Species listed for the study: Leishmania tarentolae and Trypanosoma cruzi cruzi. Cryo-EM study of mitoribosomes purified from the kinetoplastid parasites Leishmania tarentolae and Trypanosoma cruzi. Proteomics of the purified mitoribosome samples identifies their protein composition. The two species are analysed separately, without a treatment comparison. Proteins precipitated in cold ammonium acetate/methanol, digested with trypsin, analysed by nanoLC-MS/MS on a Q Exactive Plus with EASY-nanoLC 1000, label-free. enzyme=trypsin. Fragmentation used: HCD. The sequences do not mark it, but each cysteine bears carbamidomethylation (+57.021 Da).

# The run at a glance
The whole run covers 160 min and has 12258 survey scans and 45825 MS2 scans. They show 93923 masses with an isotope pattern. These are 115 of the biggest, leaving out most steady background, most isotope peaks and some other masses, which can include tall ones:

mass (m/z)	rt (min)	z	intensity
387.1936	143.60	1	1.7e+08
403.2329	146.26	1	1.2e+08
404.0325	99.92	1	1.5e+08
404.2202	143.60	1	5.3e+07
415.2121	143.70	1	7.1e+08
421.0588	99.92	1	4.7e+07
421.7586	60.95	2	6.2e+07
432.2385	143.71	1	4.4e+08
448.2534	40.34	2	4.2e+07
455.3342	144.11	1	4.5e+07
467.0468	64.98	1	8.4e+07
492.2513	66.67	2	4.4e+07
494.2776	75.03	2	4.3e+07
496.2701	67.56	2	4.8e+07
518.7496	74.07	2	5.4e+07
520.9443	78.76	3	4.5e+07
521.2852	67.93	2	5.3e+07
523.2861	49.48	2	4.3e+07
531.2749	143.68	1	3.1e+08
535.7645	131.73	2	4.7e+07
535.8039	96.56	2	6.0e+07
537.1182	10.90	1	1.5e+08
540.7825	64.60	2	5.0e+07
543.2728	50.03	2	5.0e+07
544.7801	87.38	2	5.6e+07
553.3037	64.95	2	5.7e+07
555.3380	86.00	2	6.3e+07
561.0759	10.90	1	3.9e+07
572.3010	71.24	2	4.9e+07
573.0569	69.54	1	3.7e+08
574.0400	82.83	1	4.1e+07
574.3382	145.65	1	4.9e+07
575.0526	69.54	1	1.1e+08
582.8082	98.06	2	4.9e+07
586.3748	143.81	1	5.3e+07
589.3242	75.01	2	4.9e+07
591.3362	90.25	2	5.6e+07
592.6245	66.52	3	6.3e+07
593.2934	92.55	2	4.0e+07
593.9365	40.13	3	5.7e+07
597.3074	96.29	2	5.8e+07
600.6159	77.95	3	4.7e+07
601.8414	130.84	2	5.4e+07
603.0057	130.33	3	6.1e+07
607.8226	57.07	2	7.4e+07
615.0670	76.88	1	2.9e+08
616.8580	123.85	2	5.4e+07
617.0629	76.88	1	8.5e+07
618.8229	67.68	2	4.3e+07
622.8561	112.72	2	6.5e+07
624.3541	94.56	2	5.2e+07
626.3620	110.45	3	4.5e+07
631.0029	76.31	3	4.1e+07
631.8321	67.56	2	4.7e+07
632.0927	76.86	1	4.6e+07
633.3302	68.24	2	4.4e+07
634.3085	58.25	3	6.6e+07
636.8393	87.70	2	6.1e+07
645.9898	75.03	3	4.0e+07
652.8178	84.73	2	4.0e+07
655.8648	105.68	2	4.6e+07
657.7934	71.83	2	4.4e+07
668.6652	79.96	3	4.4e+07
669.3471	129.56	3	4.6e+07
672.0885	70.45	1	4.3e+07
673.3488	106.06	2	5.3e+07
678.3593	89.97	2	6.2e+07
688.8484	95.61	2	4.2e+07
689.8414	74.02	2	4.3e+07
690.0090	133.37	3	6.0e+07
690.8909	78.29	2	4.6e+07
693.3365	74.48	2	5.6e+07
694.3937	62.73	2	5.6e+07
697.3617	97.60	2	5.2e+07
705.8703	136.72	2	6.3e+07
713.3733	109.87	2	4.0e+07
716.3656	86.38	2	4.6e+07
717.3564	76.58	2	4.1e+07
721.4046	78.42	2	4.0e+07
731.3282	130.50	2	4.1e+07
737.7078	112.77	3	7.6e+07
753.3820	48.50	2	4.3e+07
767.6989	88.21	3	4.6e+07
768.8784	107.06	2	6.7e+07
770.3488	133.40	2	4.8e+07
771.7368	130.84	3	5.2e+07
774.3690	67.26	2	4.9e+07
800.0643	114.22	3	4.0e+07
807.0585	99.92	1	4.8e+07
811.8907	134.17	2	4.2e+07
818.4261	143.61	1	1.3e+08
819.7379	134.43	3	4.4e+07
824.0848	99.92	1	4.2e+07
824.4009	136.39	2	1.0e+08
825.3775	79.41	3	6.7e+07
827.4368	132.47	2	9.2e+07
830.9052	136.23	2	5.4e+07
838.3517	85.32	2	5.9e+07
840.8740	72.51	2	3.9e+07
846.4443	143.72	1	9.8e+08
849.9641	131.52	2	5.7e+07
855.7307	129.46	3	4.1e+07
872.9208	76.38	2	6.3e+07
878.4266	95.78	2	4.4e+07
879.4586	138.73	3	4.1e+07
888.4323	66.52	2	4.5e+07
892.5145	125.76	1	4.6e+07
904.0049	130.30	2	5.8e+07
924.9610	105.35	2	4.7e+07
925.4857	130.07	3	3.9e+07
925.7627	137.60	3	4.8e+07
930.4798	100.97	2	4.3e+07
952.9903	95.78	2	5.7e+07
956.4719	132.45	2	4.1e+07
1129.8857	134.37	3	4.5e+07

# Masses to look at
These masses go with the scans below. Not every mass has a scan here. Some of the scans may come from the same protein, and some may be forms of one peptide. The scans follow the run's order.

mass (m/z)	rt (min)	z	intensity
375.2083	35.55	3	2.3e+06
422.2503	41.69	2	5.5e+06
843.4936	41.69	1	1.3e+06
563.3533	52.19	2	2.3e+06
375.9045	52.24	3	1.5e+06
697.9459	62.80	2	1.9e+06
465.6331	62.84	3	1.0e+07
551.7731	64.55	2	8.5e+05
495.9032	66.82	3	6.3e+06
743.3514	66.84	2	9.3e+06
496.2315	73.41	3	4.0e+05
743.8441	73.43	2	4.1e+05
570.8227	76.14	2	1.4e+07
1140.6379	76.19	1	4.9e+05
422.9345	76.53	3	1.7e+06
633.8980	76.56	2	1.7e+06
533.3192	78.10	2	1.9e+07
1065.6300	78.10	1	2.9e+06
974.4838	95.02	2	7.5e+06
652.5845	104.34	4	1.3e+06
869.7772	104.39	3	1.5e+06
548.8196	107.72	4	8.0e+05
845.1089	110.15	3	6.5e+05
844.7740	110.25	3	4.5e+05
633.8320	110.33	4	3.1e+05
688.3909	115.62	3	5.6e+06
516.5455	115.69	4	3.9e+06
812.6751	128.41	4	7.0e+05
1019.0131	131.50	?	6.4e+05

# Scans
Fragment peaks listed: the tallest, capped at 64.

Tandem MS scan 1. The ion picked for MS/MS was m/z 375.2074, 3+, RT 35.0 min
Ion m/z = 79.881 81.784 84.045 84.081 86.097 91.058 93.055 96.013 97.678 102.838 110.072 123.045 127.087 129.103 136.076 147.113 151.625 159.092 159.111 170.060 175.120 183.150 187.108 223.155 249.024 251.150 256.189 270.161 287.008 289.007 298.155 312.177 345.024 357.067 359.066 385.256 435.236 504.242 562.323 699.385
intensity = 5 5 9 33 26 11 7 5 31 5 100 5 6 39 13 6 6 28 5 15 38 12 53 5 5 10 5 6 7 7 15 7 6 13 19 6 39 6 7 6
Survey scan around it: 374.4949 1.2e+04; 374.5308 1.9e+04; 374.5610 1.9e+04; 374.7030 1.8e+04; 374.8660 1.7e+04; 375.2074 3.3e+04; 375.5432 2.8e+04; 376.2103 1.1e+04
Best match: no reliable match

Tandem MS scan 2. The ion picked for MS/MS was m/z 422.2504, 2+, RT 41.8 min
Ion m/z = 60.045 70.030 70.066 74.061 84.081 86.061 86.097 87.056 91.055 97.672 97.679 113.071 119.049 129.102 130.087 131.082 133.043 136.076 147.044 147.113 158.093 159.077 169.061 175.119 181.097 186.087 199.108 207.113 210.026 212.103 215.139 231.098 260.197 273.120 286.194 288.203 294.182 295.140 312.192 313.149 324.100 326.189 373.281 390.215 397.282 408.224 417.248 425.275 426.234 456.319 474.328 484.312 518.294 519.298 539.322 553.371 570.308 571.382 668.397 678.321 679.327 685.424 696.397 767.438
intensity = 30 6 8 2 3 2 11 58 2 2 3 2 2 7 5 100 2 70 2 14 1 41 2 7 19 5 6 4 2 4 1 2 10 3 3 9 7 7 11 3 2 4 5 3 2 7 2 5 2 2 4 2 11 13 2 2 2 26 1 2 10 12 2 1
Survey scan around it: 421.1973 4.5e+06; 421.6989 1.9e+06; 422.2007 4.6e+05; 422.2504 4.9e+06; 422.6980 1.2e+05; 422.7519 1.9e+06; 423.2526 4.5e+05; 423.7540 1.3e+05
Best match: SANPTILK, confident, 99%
Fragment matches:
m/z 60.045: a1
m/z 70.066: imm. P
m/z 74.061: imm. T
m/z 84.081: imm. K-NH3
m/z 86.097: imm. L/I
m/z 87.056: imm. N
m/z 129.102: y1-H2O
m/z 130.087: y1-NH3
m/z 131.082: a2
m/z 147.113: y1
m/z 158.093: internal AN-CO
m/z 159.077: b2
m/z 181.097: internal PT-H2O
m/z 186.087: internal AN
m/z 199.108: internal PT
m/z 212.103: internal NP
m/z 215.139: internal TI
m/z 260.197: y2
m/z 273.120: b3
m/z 286.194: y5 2+
m/z 294.182: internal PTI-H2O
m/z 295.140: internal NPT-H2O
m/z 312.192: internal PTI
m/z 313.149: internal NPT
m/z 373.281: y3
m/z 425.275: internal PTIL
m/z 426.234: internal NPTI
m/z 456.319: y4-H2O
m/z 474.328: y4
m/z 553.371: y5-H2O
m/z 571.382: y5
m/z 668.397: y6-NH3
m/z 685.424: y6

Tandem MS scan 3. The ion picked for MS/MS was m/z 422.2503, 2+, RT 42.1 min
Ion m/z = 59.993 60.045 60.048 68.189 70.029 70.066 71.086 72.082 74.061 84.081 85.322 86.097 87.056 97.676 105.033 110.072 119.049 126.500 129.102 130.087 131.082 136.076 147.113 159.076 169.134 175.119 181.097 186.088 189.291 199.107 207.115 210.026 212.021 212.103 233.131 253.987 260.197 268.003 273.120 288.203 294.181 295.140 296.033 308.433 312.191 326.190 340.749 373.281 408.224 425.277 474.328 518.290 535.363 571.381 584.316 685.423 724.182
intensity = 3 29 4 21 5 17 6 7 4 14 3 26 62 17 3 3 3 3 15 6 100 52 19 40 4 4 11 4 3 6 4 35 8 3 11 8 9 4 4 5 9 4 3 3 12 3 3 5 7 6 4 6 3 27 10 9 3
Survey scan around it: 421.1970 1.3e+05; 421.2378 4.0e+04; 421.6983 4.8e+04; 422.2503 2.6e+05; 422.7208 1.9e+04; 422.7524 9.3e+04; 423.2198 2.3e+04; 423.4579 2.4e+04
The same precursor as scan 2 and at about the same time. The peaks in common include that scan's b2, b3, y1, y2, y3, y4, y5 and y6.
Best match: SANPTILK, confident, 99%
Fragment matches:
m/z 60.045: a1
m/z 70.066: imm. P
m/z 74.061: imm. T
m/z 84.081: imm. K-NH3
m/z 86.097: imm. L/I
m/z 87.056: imm. N
m/z 129.102: y1-H2O
m/z 130.087: y1-NH3
m/z 131.082: a2
m/z 147.113: y1
m/z 159.076: b2
m/z 181.097: internal PT-H2O
m/z 186.088: internal AN
m/z 199.107: internal PT
m/z 212.103: internal NP
m/z 260.197: y2
m/z 273.120: b3
m/z 294.181: internal PTI-H2O
m/z 312.191: internal PTI
m/z 373.281: y3
m/z 425.277: internal PTIL
m/z 474.328: y4
m/z 571.381: y5
m/z 685.423: y6

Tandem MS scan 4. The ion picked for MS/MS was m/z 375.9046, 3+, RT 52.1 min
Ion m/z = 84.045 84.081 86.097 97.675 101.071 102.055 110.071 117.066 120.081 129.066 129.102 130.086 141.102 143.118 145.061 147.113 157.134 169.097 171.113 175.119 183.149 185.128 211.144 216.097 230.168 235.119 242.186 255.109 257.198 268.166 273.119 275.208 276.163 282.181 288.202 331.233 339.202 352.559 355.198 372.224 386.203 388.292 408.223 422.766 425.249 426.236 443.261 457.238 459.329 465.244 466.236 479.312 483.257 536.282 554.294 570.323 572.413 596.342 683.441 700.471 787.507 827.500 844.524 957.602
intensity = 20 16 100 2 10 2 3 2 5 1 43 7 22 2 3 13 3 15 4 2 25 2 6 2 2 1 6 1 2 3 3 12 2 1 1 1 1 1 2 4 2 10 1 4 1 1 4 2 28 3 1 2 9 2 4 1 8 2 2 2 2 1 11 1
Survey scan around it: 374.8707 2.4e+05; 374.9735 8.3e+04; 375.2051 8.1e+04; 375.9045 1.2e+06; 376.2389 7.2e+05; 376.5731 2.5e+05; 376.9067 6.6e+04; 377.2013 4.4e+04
Best match: APIGSQIALKK, confident, 99%
Fragment matches:
m/z 84.045: imm. Q-NH3
m/z 84.081: imm. K-NH3
m/z 86.097: imm. L/I
m/z 101.071: imm. Q
m/z 117.066: internal GS-CO
m/z 129.102: y1-H2O
m/z 130.086: y1-NH3
m/z 141.102: a2
m/z 143.118: internal IG-CO
m/z 145.061: internal GS
m/z 147.113: y1
m/z 157.134: internal IA-CO
m/z 169.097: b2
m/z 171.113: internal IG
m/z 183.149: internal PI-CO
m/z 185.128: internal IA
m/z 211.144: internal PI
m/z 216.097: internal SQ
m/z 230.168: y4 2+
m/z 242.186: internal LK
m/z 255.109: internal GSQ-H2O
m/z 257.198: y2-H2O
m/z 268.166: internal PIG
m/z 273.119: internal GSQ
m/z 275.208: y2
m/z 282.181: b3
m/z 339.202: b4
m/z 355.198: internal PIGS
m/z 386.203: internal IGSQ
m/z 388.292: y3
m/z 408.223: b5-H2O
m/z 422.766: y8 2+
m/z 426.236: b5
m/z 459.329: y4
m/z 479.312: y9 2+
m/z 483.257: internal PIGSQ
m/z 536.282: b6-H2O
m/z 554.294: b6
m/z 572.413: y5
m/z 596.342: internal PIGSQI
m/z 683.441: y6-NH3
m/z 700.471: y6
m/z 787.507: y7
m/z 827.500: y8-NH3
m/z 844.524: y8
m/z 957.602: y9

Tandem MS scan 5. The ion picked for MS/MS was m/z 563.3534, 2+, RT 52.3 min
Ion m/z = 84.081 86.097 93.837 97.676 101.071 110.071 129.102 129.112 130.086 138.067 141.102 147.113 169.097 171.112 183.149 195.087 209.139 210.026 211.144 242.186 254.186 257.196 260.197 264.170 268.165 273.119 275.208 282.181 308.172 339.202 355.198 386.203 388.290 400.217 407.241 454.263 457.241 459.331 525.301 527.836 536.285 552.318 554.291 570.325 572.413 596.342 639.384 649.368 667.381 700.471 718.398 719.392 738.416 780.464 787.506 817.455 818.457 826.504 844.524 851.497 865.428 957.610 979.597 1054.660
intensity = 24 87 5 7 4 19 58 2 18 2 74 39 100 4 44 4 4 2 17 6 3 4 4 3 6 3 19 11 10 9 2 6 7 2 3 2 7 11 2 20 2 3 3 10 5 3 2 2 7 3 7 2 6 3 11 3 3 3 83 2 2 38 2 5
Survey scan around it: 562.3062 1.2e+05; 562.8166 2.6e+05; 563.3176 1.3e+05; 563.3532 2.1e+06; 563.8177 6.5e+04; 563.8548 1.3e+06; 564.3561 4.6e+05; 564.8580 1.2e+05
Same neutral mass as scan 4, at another charge and at about the same time. The peaks in common include scan 4's y2, y3, y4, y5, y6, y7, y8 and y9.
Best match: APIGSQIALKK, confident, 99%
Fragment matches:
m/z 84.081: imm. K-NH3
m/z 86.097: imm. L/I
m/z 101.071: imm. Q
m/z 129.102: y1-H2O
m/z 130.086: y1-NH3
m/z 141.102: a2
m/z 147.113: y1
m/z 169.097: b2
m/z 171.112: internal IG
m/z 183.149: internal PI-CO
m/z 211.144: internal PI
m/z 242.186: internal LK
m/z 254.186: a3
m/z 257.196: y2-H2O
m/z 264.170: b3-H2O
m/z 268.165: internal PIG
m/z 273.119: internal GSQ
m/z 275.208: y2
m/z 282.181: b3
m/z 339.202: b4
m/z 355.198: internal PIGS
m/z 386.203: internal IGSQ
m/z 388.290: y3
m/z 400.217: internal SQIA
m/z 459.331: y4
m/z 527.836: y10 2+
m/z 536.285: b6-H2O
m/z 554.291: b6
m/z 572.413: y5
m/z 596.342: internal PIGSQI
m/z 639.384: a7
m/z 649.368: b7-H2O
m/z 667.381: b7
m/z 700.471: y6
m/z 738.416: b8
m/z 787.506: y7
m/z 844.524: y8
m/z 851.497: b9
m/z 957.610: y9
m/z 979.597: b10
m/z 1054.660: y10

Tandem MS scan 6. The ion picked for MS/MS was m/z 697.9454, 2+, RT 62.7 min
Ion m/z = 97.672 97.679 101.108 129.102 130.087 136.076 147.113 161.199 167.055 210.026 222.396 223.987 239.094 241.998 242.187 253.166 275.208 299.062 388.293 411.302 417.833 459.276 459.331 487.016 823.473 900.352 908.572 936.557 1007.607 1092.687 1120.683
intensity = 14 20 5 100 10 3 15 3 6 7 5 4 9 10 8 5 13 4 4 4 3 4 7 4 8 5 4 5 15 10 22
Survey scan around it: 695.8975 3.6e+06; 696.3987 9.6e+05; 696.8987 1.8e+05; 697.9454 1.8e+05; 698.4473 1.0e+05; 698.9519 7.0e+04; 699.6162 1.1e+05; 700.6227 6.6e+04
Against scan 5, the neutral mass is about 269.18 Da heavier. Recurring here: scan 5's y1, y2, y3 and y4. Shifted by that mass: scan 5's b6 to 823.473 (b8 here), b7 to 936.557 (b9 here), b8 to 1007.607 (b10 here), b9 to 1120.683 (b11 here).
Best match: LRAPIGSQIALKK, probable, 90%
Fragment matches:
m/z 101.108: imm. K
m/z 129.102: y1-H2O
m/z 130.087: y1-NH3
m/z 147.113: y1
m/z 253.166: b2-NH3
m/z 275.208: y2
m/z 388.293: y3
m/z 459.331: y4
m/z 823.473: b8
m/z 908.572: a9
m/z 936.557: b9
m/z 1007.607: b10
m/z 1092.687: a11
m/z 1120.683: b11

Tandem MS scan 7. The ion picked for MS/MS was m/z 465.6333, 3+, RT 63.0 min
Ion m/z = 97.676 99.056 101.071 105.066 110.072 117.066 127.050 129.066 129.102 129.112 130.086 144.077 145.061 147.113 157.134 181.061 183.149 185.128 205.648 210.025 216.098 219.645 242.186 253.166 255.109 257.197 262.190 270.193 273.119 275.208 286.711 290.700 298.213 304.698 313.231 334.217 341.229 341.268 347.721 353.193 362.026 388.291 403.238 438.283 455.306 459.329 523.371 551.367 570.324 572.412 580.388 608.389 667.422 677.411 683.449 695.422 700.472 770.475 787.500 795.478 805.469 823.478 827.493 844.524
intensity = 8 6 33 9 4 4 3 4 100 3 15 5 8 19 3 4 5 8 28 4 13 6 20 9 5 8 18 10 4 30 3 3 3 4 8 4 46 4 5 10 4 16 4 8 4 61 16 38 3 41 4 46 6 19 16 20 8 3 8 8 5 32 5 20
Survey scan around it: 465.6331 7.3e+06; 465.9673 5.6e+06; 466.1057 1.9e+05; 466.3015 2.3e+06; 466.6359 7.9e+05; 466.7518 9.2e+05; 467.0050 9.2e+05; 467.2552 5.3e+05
Same neutral mass as scan 6, at another charge and at about the same time. Shared peaks include scan 6's b8, y1, y2, y3 and y4.
Best match: LRAPIGSQIALKK, confident, 99%
Fragment matches:
m/z 101.071: imm. Q
m/z 117.066: internal GS-CO
m/z 127.050: internal GS-H2O
m/z 129.102: y1-H2O
m/z 129.112: imm. R
m/z 130.086: y1-NH3
m/z 145.061: internal GS
m/z 147.113: y1
m/z 157.134: internal IA-CO
m/z 185.128: internal IA
m/z 216.098: internal SQ
m/z 219.645: b4 2+
m/z 242.186: internal LK
m/z 253.166: b2-NH3
m/z 255.109: internal GSQ-H2O
m/z 257.197: y2-H2O
m/z 270.193: b2
m/z 273.119: internal GSQ
m/z 275.208: y2
m/z 286.711: y5 2+
m/z 298.213: internal IAL
m/z 304.698: b6 2+
m/z 313.231: a3
m/z 341.229: b3
m/z 388.291: y3
m/z 403.238: b8-H2O 2+
m/z 438.283: b4
m/z 459.329: y4
m/z 523.371: a5
m/z 551.367: b5
m/z 572.412: y5
m/z 608.389: b6
m/z 667.422: a7
m/z 677.411: b7-H2O
m/z 683.449: y6-NH3
m/z 695.422: b7
m/z 700.472: y6
m/z 770.475: y7-NH3
m/z 787.500: y7
m/z 795.478: a8
m/z 805.469: b8-H2O
m/z 823.478: b8
m/z 827.493: y8-NH3
m/z 844.524: y8

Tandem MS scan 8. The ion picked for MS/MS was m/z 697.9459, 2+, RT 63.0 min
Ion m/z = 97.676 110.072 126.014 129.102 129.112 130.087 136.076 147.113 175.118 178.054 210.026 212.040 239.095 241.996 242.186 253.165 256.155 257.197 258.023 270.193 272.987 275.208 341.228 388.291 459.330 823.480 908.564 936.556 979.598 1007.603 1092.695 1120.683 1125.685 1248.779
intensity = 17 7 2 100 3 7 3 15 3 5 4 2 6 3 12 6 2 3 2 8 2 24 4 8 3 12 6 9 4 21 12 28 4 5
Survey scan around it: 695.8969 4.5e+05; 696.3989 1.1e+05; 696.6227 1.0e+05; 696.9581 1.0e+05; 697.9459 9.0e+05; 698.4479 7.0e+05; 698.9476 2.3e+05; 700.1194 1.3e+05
Same neutral mass as scan 7, in a different charge state and at about the same time. The peaks in common include that scan's b2, b3, b8, y1, y2, y3 and y4.
Best match: LRAPIGSQIALKK, confident, 99%
Fragment matches:
m/z 129.102: y1-H2O
m/z 129.112: imm. R
m/z 130.087: y1-NH3
m/z 147.113: y1
m/z 242.186: internal LK
m/z 253.165: b2-NH3
m/z 257.197: y2-H2O
m/z 270.193: b2
m/z 275.208: y2
m/z 341.228: b3
m/z 388.291: y3
m/z 459.330: y4
m/z 823.480: b8
m/z 908.564: a9
m/z 936.556: b9
m/z 1007.603: b10
m/z 1092.695: a11
m/z 1120.683: b11
m/z 1248.779: b12

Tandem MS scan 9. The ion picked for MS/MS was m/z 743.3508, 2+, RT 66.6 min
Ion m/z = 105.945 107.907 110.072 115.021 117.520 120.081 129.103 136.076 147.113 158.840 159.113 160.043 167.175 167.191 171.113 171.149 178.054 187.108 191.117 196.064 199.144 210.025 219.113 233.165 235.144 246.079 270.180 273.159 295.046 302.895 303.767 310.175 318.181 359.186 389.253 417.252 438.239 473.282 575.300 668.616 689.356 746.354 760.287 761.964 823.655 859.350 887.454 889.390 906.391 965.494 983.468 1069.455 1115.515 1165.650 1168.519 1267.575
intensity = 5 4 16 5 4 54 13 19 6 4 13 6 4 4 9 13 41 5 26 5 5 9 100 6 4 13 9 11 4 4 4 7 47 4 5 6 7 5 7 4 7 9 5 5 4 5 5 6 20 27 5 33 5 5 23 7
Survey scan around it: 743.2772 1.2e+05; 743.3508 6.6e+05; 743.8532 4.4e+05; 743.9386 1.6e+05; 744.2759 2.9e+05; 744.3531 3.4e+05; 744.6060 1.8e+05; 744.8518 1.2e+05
Best match: FAVVYCGNHQYK, confident, 99%
Fragment matches:
m/z 110.072: imm. H
m/z 120.081: imm. F
m/z 129.103: y1-H2O
m/z 136.076: imm. Y
m/z 147.113: y1
m/z 171.113: internal AV
m/z 171.149: internal VV-CO
m/z 191.117: a2
m/z 199.144: internal VV
m/z 219.113: b2
m/z 270.180: internal AVV
m/z 310.175: y2
m/z 318.181: b3
m/z 389.253: a4
m/z 417.252: b4
m/z 438.239: y3
m/z 575.300: y4
m/z 746.354: y6
m/z 906.391: y7
m/z 1069.455: y8
m/z 1168.519: y9
m/z 1267.575: y10

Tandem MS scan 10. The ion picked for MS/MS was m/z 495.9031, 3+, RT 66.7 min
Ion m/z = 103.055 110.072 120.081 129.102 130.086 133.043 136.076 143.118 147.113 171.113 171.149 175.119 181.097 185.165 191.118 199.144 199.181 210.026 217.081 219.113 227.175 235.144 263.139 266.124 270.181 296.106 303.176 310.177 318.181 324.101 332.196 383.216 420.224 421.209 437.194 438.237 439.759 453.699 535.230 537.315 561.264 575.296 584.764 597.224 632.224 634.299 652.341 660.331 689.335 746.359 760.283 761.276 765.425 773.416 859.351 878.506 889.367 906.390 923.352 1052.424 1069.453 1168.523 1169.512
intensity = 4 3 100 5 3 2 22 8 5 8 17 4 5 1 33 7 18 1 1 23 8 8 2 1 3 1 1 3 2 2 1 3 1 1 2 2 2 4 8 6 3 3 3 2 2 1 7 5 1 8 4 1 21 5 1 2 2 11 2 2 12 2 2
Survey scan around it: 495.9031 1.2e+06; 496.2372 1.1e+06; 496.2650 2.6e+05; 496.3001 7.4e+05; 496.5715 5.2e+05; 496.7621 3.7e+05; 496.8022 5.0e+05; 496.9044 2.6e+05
The same neutral mass as scan 9, at another charge and at about the same time. Recurring here: that scan's y1, y2, y3, y4, y6, y7, y8 and y9.
Best match: FAVVYCGNHQYK, confident, 99%
Fragment matches:
m/z 110.072: imm. H
m/z 120.081: imm. F
m/z 129.102: y1-H2O
m/z 130.086: y1-NH3
m/z 133.043: imm. C(cam)
m/z 136.076: imm. Y
m/z 143.118: internal AV-CO
m/z 147.113: y1
m/z 171.113: internal AV
m/z 171.149: internal VV-CO
m/z 191.118: a2
m/z 199.144: internal VV
m/z 219.113: b2
m/z 235.144: internal VY-CO
m/z 263.139: internal VY
m/z 266.124: internal HQ
m/z 270.181: internal AVV
m/z 296.106: internal YC-CO
m/z 310.177: y2
m/z 318.181: b3
m/z 324.101: internal YC
m/z 420.224: y3-H2O
m/z 421.209: y3-NH3
m/z 438.237: y3
m/z 453.699: y7 2+
m/z 535.230: y8 2+
m/z 575.296: y4
m/z 584.764: y9 2+
m/z 634.299: y10 2+
m/z 689.335: y5
m/z 746.359: y6
m/z 889.367: y7-NH3
m/z 906.390: y7
m/z 1052.424: y8-NH3
m/z 1069.453: y8
m/z 1168.523: y9

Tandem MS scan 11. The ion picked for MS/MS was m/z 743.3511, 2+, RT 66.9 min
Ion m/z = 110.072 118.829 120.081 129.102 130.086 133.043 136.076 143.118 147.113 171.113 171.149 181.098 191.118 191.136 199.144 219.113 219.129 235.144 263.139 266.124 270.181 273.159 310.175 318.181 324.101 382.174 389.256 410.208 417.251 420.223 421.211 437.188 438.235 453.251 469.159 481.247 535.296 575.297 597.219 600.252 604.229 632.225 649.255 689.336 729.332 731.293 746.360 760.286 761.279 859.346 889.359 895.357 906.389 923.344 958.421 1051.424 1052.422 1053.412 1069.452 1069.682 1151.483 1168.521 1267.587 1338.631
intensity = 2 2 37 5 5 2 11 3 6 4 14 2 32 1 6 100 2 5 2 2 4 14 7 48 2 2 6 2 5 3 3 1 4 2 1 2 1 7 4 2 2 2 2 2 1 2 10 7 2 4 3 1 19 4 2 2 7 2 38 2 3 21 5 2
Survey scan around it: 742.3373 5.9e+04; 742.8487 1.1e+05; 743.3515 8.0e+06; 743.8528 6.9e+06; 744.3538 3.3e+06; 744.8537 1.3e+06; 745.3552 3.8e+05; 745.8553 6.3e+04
Same neutral mass as scan 10, in a different charge state and at about the same time. The peaks in common include that scan's y2, y3, y4, y5, y6, y7, y8 and y9.
Best match: FAVVYCGNHQYK, confident, 99%
Fragment matches:
m/z 110.072: imm. H
m/z 120.081: imm. F
m/z 129.102: y1-H2O
m/z 130.086: y1-NH3
m/z 133.043: imm. C(cam)
m/z 136.076: imm. Y
m/z 143.118: internal AV-CO
m/z 147.113: y1
m/z 171.113: internal AV
m/z 171.149: internal VV-CO
m/z 191.118: a2
m/z 199.144: internal VV
m/z 219.113: b2
m/z 235.144: internal VY-CO
m/z 263.139: internal VY
m/z 266.124: internal HQ
m/z 270.181: internal AVV
m/z 310.175: y2
m/z 318.181: b3
m/z 324.101: internal YC
m/z 389.256: a4
m/z 417.251: b4
m/z 420.223: y3-H2O
m/z 421.211: y3-NH3
m/z 437.188: internal GNHQ
m/z 438.235: y3
m/z 469.159: internal CGNH
m/z 575.297: y4
m/z 689.336: y5
m/z 729.332: y6-NH3
m/z 746.360: y6
m/z 889.359: y7-NH3
m/z 906.389: y7
m/z 1052.422: y8-NH3
m/z 1069.452: y8
m/z 1168.521: y9
m/z 1267.587: y10
m/z 1338.631: y11

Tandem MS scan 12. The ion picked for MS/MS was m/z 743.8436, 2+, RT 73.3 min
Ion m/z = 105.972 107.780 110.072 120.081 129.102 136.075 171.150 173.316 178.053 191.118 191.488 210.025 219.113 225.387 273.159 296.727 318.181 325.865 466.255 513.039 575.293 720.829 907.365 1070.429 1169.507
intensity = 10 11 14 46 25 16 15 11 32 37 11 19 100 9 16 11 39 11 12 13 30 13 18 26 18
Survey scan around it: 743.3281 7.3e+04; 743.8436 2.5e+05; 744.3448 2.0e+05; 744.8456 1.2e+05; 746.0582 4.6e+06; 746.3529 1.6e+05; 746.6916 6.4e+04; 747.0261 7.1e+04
Compared with scan 11, the neutral mass is about 0.99 Da heavier. Shared peaks include scan 11's b2, b3 and y4. Moved by the same mass: that scan's y7 to 907.365, y8 to 1070.429, y9 to 1169.507.
Best match: FAVVYCGN(+0.98)HQYK, probable, 90%
Fragment matches:
m/z 110.072: imm. H
m/z 120.081: imm. F
m/z 129.102: y1-H2O
m/z 136.075: imm. Y
m/z 191.118: a2
m/z 219.113: b2
m/z 318.181: b3
m/z 575.293: y4
m/z 907.365: y7
m/z 1070.429: y8
m/z 1169.507: y9

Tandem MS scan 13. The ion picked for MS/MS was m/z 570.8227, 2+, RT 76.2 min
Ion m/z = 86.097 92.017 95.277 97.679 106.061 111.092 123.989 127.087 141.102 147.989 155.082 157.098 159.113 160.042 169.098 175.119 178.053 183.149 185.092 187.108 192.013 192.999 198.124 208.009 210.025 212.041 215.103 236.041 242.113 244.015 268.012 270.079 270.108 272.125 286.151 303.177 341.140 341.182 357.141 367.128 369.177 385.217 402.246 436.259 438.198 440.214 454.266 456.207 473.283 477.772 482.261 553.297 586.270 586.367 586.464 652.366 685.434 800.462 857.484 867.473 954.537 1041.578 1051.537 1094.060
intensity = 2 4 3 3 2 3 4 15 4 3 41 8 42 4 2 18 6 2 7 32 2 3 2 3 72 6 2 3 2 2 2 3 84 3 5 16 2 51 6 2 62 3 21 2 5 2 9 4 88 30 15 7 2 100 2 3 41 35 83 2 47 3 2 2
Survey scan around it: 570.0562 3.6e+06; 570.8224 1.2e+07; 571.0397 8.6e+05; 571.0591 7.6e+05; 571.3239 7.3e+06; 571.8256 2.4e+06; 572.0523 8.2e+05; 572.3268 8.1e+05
Best match: VSPGDVIAVQR, confident, 99%
Fragment matches:
m/z 86.097: imm. L/I
m/z 127.087: internal PG-CO
m/z 155.082: internal PG
m/z 157.098: internal SP-CO
m/z 159.113: a2
m/z 169.098: b2-H2O
m/z 175.119: y1
m/z 185.092: internal SP
m/z 187.108: b2
m/z 215.103: internal DV
m/z 242.113: internal SPG
m/z 270.108: internal PGD
m/z 272.125: internal GDV
m/z 286.151: y2-NH3
m/z 303.177: y2
m/z 341.182: b4
m/z 357.141: internal SPGD
m/z 369.177: internal PGDV
m/z 385.217: y3-NH3
m/z 402.246: y3
m/z 438.198: b5-H2O
m/z 456.207: b5
m/z 473.283: y4
m/z 477.772: y9 2+
m/z 482.261: internal PGDVI
m/z 553.297: internal PGDVIA
m/z 586.367: y5
m/z 685.434: y6
m/z 800.462: y7
m/z 857.484: y8
m/z 954.537: y9

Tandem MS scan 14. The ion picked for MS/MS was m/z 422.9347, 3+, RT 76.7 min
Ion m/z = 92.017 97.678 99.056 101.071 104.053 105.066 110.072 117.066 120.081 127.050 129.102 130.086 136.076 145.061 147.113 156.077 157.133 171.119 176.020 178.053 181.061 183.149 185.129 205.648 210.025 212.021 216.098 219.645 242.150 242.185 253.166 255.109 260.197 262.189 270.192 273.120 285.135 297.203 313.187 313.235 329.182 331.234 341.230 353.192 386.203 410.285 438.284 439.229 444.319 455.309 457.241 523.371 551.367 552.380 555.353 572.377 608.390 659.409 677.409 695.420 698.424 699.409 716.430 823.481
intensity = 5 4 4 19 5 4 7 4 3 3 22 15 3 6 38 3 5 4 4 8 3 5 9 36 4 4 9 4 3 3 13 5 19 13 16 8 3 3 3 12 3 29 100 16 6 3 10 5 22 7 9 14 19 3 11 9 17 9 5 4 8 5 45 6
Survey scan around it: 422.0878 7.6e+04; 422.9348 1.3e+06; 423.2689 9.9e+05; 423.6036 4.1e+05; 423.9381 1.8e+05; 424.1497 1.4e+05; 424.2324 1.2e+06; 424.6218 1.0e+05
Against scan 6, the neutral mass is about 128.09 Da lighter. The peaks in common include scan 6's b8 and y1. Moved by the same mass: scan 6's y3 to 260.197 (y2 here), y4 to 331.234 (y3 here).
Best match: LRAPIGSQIALK, confident, 99%
Fragment matches:
m/z 101.071: imm. Q
m/z 117.066: internal GS-CO
m/z 127.050: internal GS-H2O
m/z 129.102: y1-H2O
m/z 130.086: y1-NH3
m/z 145.061: internal GS
m/z 147.113: y1
m/z 157.133: internal IA-CO
m/z 171.119: b3 2+
m/z 185.129: internal IA
m/z 216.098: internal SQ
m/z 219.645: b4 2+
m/z 242.150: internal QI
m/z 242.185: y2-H2O
m/z 253.166: b2-NH3
m/z 255.109: internal GSQ-H2O
m/z 260.197: y2
m/z 270.192: b2
m/z 273.120: internal GSQ
m/z 313.187: internal QIA
m/z 313.235: a3
m/z 329.182: internal SQI
m/z 331.234: y3
m/z 341.230: b3
m/z 386.203: internal IGSQ
m/z 410.285: a4
m/z 438.284: b4
m/z 444.319: y4
m/z 523.371: a5
m/z 551.367: b5
m/z 555.353: y5-NH3
m/z 572.377: y5
m/z 608.390: b6
m/z 659.409: y6
m/z 677.409: b7-H2O
m/z 695.420: b7
m/z 698.424: y7-H2O
m/z 699.409: y7-NH3
m/z 716.430: y7
m/z 823.481: b8

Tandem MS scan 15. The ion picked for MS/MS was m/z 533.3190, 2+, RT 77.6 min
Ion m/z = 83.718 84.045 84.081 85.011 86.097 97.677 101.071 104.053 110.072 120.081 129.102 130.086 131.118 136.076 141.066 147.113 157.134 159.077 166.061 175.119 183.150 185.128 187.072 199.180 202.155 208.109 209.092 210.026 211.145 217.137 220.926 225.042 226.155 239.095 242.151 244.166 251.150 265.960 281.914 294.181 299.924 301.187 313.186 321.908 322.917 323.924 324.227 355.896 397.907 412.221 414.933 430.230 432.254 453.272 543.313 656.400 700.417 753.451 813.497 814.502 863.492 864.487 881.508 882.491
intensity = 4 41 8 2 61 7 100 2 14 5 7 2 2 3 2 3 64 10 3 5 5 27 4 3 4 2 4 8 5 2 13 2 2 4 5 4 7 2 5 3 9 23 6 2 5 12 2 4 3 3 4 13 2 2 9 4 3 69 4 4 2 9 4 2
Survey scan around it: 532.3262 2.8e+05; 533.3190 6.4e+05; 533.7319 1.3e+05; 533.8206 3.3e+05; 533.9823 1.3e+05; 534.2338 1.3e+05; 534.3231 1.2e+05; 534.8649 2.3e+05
Best match: ALQPLIEGPK, confident, 99%
Fragment matches:
m/z 84.045: imm. E-H2O
m/z 84.081: imm. K-NH3
m/z 86.097: imm. L/I
m/z 101.071: imm. Q
m/z 129.102: y1-H2O
m/z 130.086: y1-NH3
m/z 147.113: y1
m/z 157.134: a2
m/z 159.077: internal EG-CO
m/z 183.150: internal PL-CO
m/z 185.128: b2
m/z 187.072: internal EG
m/z 211.145: internal PL
m/z 226.155: y2-H2O
m/z 242.151: internal LQ
m/z 244.166: y2
m/z 301.187: y3
m/z 313.186: b3
m/z 324.227: internal PLI
m/z 412.221: y4-H2O
m/z 430.230: y4
m/z 432.254: y8-H2O 2+
m/z 453.272: internal PLIE
m/z 543.313: y5
m/z 656.400: y6
m/z 753.451: y7
m/z 863.492: y8-H2O
m/z 864.487: y8-NH3
m/z 881.508: y8

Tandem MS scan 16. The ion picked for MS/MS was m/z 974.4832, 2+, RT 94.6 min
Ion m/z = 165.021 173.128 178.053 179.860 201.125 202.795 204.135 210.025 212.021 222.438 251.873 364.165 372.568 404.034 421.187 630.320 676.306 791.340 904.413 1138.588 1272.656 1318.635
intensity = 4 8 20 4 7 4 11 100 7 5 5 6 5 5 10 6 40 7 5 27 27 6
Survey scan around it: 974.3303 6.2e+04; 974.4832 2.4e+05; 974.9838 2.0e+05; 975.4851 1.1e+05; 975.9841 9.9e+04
Best match: none found

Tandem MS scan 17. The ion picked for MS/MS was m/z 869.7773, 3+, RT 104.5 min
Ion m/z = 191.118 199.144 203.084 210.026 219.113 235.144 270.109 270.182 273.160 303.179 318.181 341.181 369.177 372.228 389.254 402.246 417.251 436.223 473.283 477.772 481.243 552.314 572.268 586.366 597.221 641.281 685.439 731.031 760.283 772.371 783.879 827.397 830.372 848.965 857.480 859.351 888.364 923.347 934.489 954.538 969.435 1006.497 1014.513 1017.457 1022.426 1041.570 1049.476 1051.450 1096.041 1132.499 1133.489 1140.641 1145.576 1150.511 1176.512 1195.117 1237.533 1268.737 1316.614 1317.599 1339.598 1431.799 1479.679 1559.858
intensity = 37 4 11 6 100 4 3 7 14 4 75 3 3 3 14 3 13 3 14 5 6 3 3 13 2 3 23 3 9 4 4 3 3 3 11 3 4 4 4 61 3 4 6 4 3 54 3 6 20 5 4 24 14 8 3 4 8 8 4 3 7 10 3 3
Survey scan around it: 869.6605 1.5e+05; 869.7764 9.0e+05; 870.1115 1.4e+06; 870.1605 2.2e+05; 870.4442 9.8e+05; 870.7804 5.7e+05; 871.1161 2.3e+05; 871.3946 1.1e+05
Relative to scan 11, the neutral mass is about 1121.62 Da heavier. Recurring here: that scan's b2, b3 and b4. Moved by the same mass: that scan's y1 to 1268.737 (y12 here), y2 to 1431.799 (y13 here), y3 to 1559.858 (y14 here).
Best match: FAVVYCGNHQYKVSPGDVIAVQR, confident, 99%
Fragment matches:
m/z 191.118: a2
m/z 199.144: internal VV
m/z 219.113: b2
m/z 270.109: internal PGD
m/z 270.182: internal AVV
m/z 303.179: y2
m/z 318.181: b3
m/z 341.181: internal VSPG
m/z 369.177: internal PGDV
m/z 389.254: a4
m/z 402.246: y3
m/z 417.251: b4
m/z 473.283: y4
m/z 477.772: y9 2+
m/z 586.366: y5
m/z 685.439: y6
m/z 783.879: b13 2+
m/z 827.397: b14 2+
m/z 848.965: y15 2+
m/z 857.480: y8
m/z 934.489: y17 2+
m/z 954.538: y9
m/z 1014.513: y18 2+
m/z 1041.570: y10
m/z 1096.041: y19 2+
m/z 1140.641: y11
m/z 1145.576: y20 2+
m/z 1176.512: b10
m/z 1195.117: y21 2+
m/z 1268.737: y12
m/z 1339.598: b11
m/z 1431.799: y13
m/z 1559.858: y14

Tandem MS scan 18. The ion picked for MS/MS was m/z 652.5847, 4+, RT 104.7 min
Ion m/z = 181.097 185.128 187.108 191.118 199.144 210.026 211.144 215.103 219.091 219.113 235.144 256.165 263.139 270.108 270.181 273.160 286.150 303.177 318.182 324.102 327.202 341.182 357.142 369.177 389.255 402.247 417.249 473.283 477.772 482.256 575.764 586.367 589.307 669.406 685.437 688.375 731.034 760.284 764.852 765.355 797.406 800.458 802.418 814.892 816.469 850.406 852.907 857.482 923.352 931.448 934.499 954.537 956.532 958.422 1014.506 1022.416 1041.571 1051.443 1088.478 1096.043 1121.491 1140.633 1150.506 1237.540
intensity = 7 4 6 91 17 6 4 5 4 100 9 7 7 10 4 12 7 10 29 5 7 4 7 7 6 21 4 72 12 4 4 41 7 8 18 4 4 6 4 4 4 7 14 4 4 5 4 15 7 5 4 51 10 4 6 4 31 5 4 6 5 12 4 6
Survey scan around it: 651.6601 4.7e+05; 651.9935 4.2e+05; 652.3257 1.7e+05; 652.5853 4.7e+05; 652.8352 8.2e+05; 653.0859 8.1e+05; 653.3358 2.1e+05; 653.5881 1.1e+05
The same neutral mass as scan 17, in a different charge state and at about the same time. Shared peaks include scan 17's y8, y9, y9 2+, y10, y11, y17 2+, y18 2+ and y19 2+.
Best match: FAVVYCGNHQYKVSPGDVIAVQR, confident, 99%
Fragment matches:
m/z 185.128: internal IA
m/z 187.108: internal VS
m/z 191.118: a2
m/z 199.144: internal VV
m/z 215.103: internal DV
m/z 219.113: b2
m/z 235.144: internal VY-CO
m/z 263.139: internal VY
m/z 270.108: internal PGD
m/z 270.181: internal AVV
m/z 286.150: y2-NH3
m/z 303.177: y2
m/z 318.182: b3
m/z 324.102: internal YC
m/z 341.182: internal VSPG
m/z 357.142: internal SPGD
m/z 369.177: internal PGDV
m/z 389.255: a4
m/z 402.247: y3
m/z 417.249: b4
m/z 473.283: y4
m/z 477.772: y9 2+
m/z 586.367: y5
m/z 685.437: y6
m/z 731.034: y19 3+
m/z 800.458: y7
m/z 857.482: y8
m/z 934.499: y17 2+
m/z 954.537: y9
m/z 1014.506: y18 2+
m/z 1041.571: y10
m/z 1096.043: y19 2+
m/z 1140.633: y11

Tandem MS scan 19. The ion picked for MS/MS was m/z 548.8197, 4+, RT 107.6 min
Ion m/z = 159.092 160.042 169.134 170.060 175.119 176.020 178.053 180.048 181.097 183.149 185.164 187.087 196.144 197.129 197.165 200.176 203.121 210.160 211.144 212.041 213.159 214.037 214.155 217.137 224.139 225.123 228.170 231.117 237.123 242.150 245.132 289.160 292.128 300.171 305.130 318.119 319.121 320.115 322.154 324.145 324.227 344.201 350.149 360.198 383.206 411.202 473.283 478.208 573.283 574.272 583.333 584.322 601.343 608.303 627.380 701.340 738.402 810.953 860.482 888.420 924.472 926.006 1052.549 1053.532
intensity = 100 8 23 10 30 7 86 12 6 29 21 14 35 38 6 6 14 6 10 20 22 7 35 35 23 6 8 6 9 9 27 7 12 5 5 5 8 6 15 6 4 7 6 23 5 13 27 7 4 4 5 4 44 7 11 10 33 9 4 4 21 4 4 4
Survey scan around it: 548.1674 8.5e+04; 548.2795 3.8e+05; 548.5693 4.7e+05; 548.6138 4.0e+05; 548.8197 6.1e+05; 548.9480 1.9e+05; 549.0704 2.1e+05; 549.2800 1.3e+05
Best match: KVLMVGGPHFTAIGRPLLER at M+1, probable, 90%
Fragment matches:
m/z 175.119: y1
m/z 200.176: a2
m/z 210.160: b2-H2O
m/z 211.144: b2-NH3
m/z 228.170: b2
m/z 324.227: b3-NH3
m/z 584.322: b11 2+
m/z 627.380: y5
m/z 810.953: y15 2+
m/z 860.482: y16 2+
m/z 926.006: y17 2+

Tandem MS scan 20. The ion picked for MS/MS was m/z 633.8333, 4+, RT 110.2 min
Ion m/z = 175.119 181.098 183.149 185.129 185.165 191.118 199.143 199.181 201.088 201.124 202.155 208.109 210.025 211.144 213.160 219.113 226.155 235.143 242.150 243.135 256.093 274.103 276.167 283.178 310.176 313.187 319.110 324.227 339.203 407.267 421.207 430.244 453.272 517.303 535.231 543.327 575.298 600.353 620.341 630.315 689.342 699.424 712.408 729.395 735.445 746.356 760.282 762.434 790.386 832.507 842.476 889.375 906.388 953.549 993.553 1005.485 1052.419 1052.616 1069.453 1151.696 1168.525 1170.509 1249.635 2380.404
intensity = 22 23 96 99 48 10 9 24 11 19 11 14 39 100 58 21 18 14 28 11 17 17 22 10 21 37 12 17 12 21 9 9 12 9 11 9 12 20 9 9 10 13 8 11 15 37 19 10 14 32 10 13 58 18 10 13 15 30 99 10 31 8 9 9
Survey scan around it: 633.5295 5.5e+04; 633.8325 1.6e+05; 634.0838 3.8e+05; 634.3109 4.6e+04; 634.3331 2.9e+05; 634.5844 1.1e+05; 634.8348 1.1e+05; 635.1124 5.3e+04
Against scan 11, this peptide measures about 1046.62 Da heavier. Shared peaks include that scan's y2, y4, y5, y6, y7, y8 and y9.
Best match: ALQPLIEGPKFAVVYCGNHQYK, probable, 90%
Fragment matches:
m/z 185.129: b2
m/z 283.178: internal GPK
m/z 310.176: y2
m/z 313.187: b3
m/z 324.227: internal PLI
m/z 339.203: internal LQP
m/z 421.207: y3-NH3
m/z 430.244: internal GPKF
m/z 453.272: internal PLIE
m/z 535.231: y8 2+
m/z 543.327: internal PKFAV
m/z 575.298: y4
m/z 689.342: y5
m/z 746.356: y6
m/z 906.388: y7
m/z 1052.419: y8-NH3
m/z 1069.453: y8
m/z 1168.525: y9

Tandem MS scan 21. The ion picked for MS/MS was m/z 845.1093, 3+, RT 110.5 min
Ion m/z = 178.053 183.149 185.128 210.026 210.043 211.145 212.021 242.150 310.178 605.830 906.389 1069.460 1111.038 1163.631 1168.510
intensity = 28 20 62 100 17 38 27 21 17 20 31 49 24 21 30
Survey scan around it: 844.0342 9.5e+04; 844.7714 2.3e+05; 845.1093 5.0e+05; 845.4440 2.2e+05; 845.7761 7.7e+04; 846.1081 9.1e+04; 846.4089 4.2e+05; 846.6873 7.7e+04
Best match: ALQPLIEGPKFAVVYCGNHQYK at M+1, possible, 60% or something unlisted, possible, 40%
Fragment matches:
m/z 185.128: b2
m/z 310.178: y2
m/z 906.389: y7
m/z 1069.460: y8
m/z 1168.510: y9

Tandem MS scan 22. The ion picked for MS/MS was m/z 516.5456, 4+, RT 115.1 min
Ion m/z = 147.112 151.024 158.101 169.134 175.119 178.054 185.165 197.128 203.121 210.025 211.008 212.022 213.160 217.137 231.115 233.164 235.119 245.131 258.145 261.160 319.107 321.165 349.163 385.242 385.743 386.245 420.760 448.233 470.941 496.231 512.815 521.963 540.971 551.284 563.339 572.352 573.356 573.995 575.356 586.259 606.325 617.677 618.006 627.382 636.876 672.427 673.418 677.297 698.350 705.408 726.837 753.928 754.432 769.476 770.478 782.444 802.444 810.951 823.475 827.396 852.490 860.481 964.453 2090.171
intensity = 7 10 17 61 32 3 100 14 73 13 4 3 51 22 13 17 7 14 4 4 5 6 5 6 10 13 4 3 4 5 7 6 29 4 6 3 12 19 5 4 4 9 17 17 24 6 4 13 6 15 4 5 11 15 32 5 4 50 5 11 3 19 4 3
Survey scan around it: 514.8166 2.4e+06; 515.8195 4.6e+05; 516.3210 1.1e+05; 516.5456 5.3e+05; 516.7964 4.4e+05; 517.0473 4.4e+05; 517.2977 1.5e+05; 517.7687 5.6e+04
Best match: VLMVGGPHFTAIGRPLLER, confident, 99%
Fragment matches:
m/z 175.119: y1
m/z 185.165: a2
m/z 203.121: internal MV-CO
m/z 213.160: b2
m/z 217.137: internal LM-CO
m/z 231.115: internal MV
m/z 235.119: internal PH
m/z 245.131: internal LM
m/z 349.163: internal GGPH
m/z 420.760: y7 2+
m/z 512.815: y9 2+
m/z 521.963: y14 3+
m/z 540.971: y15 3+
m/z 563.339: y10 2+
m/z 573.995: y16 3+
m/z 617.677: y17 3+
m/z 618.006: y17 3+ M+1
m/z 627.382: y5
m/z 636.876: y11 2+
m/z 705.408: y12 2+
m/z 753.928: y13 2+
m/z 782.444: y14 2+
m/z 802.444: y15-NH3 2+
m/z 810.951: y15 2+
m/z 823.475: y7-NH3
m/z 860.481: y16 2+

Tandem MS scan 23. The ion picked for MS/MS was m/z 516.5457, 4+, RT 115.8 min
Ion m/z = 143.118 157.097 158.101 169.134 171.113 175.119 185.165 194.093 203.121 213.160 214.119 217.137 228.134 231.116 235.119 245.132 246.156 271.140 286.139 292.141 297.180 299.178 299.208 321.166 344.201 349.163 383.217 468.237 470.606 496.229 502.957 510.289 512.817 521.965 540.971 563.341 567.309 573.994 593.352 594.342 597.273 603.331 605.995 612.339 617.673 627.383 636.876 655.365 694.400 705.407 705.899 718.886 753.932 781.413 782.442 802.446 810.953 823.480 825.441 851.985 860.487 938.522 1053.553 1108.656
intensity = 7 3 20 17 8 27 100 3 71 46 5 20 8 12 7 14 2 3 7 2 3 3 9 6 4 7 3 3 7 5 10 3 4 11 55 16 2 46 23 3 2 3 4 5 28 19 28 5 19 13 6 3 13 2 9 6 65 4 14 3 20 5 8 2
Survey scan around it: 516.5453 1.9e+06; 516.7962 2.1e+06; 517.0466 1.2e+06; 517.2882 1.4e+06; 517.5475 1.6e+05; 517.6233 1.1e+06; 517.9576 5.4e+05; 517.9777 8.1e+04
Same precursor as scan 22. The peaks in common include scan 22's y13 2+, y14 2+, y14 3+, y15 2+, y15 3+, y16 2+, y16 3+ and y17 3+.
Best match: VLMVGGPHFTAIGRPLLER, confident, 99%
Fragment matches:
m/z 143.118: internal IG-CO
m/z 157.097: internal VG
m/z 171.113: internal IG
m/z 175.119: y1
m/z 185.165: a2
m/z 203.121: internal MV-CO
m/z 213.160: b2
m/z 214.119: internal VGG
m/z 217.137: internal LM-CO
m/z 231.116: internal MV
m/z 235.119: internal PH
m/z 245.132: internal LM
m/z 292.141: internal GPH
m/z 344.201: b3
m/z 349.163: internal GGPH
m/z 470.606: y12 3+
m/z 502.957: y13 3+
m/z 512.817: y9 2+
m/z 521.965: y14 3+
m/z 540.971: y15 3+
m/z 563.341: y10 2+
m/z 573.994: y16 3+
m/z 603.331: b12-H2O 2+
m/z 612.339: b12 2+
m/z 617.673: y17 3+
m/z 627.383: y5
m/z 636.876: y11 2+
m/z 655.365: y18 3+
m/z 705.407: y12 2+
m/z 753.932: y13 2+
m/z 782.442: y14 2+
m/z 802.446: y15-NH3 2+
m/z 810.953: y15 2+
m/z 823.480: y7-NH3
m/z 860.487: y16 2+
m/z 1108.656: y10-NH3

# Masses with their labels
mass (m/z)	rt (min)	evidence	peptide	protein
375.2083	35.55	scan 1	unlabelled	-
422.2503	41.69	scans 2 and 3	SANPTILK	Large ribosomal subunit protein bL21m (A0A640KH80)
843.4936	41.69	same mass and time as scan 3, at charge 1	SANPTILK	Large ribosomal subunit protein bL21m (A0A640KH80)
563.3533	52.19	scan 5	APIGSQIALKK	Large ribosomal subunit protein bL21m (A0A640KH80)
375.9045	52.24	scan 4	APIGSQIALKK	Large ribosomal subunit protein bL21m (A0A640KH80)
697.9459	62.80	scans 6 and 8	LRAPIGSQIALKK	Large ribosomal subunit protein bL21m (A0A640KH80)
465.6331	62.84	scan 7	LRAPIGSQIALKK	Large ribosomal subunit protein bL21m (A0A640KH80)
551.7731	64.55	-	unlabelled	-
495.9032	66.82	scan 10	FAVVYCGNHQYK	Large ribosomal subunit protein bL21m (A0A640KH80)
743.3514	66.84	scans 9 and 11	FAVVYCGNHQYK	Large ribosomal subunit protein bL21m (A0A640KH80)
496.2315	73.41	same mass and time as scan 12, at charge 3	FAVVYCGN(+0.98)HQYK	Large ribosomal subunit protein bL21m (A0A640KH80)
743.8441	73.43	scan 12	FAVVYCGN(+0.98)HQYK	Large ribosomal subunit protein bL21m (A0A640KH80)
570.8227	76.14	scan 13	VSPGDVIAVQR	Large ribosomal subunit protein bL21m (A0A640KH80)
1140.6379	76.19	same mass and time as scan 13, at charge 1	VSPGDVIAVQR	Large ribosomal subunit protein bL21m (A0A640KH80)
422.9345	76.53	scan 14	LRAPIGSQIALK	Large ribosomal subunit protein bL21m (A0A640KH80)
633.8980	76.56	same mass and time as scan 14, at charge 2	LRAPIGSQIALK	Large ribosomal subunit protein bL21m (A0A640KH80)
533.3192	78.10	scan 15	ALQPLIEGPK	Large ribosomal subunit protein bL21m (A0A640KH80)
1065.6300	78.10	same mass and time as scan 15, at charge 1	ALQPLIEGPK	Large ribosomal subunit protein bL21m (A0A640KH80)
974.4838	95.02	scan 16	unlabelled	-
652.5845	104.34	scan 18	FAVVYCGNHQYKVSPGDVIAVQR	Large ribosomal subunit protein bL21m (A0A640KH80)
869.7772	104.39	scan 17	FAVVYCGNHQYKVSPGDVIAVQR	Large ribosomal subunit protein bL21m (A0A640KH80)
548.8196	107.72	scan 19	KVLMVGGPHFTAIGRPLLER at M+1	Large ribosomal subunit protein bL21m (A0A640KH80)
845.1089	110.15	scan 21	ALQPLIEGPKFAVVYCGNHQYK at M+1 (uncertain)	Large ribosomal subunit protein bL21m (A0A640KH80), if the peptide is right
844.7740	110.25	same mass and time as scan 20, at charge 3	ALQPLIEGPKFAVVYCGNHQYK	Large ribosomal subunit protein bL21m (A0A640KH80)
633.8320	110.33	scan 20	ALQPLIEGPKFAVVYCGNHQYK	Large ribosomal subunit protein bL21m (A0A640KH80)
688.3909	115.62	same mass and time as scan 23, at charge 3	VLMVGGPHFTAIGRPLLER	Large ribosomal subunit protein bL21m (A0A640KH80)
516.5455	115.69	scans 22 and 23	VLMVGGPHFTAIGRPLLER	Large ribosomal subunit protein bL21m (A0A640KH80)
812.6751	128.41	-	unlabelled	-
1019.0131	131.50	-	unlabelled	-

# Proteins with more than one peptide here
- Scans 2, 3, 4, 5, 6, 7, 8, 9, 10, 11, 12, 13, 14, 15, 17, 18, 19, 20, 22 and 23: 11 peptides of Large ribosomal subunit protein bL21m (LtaPh_1407700, A0A640KH80). These scans cover residues 4-76 of its 186 residues. Scan 21 may belong here too.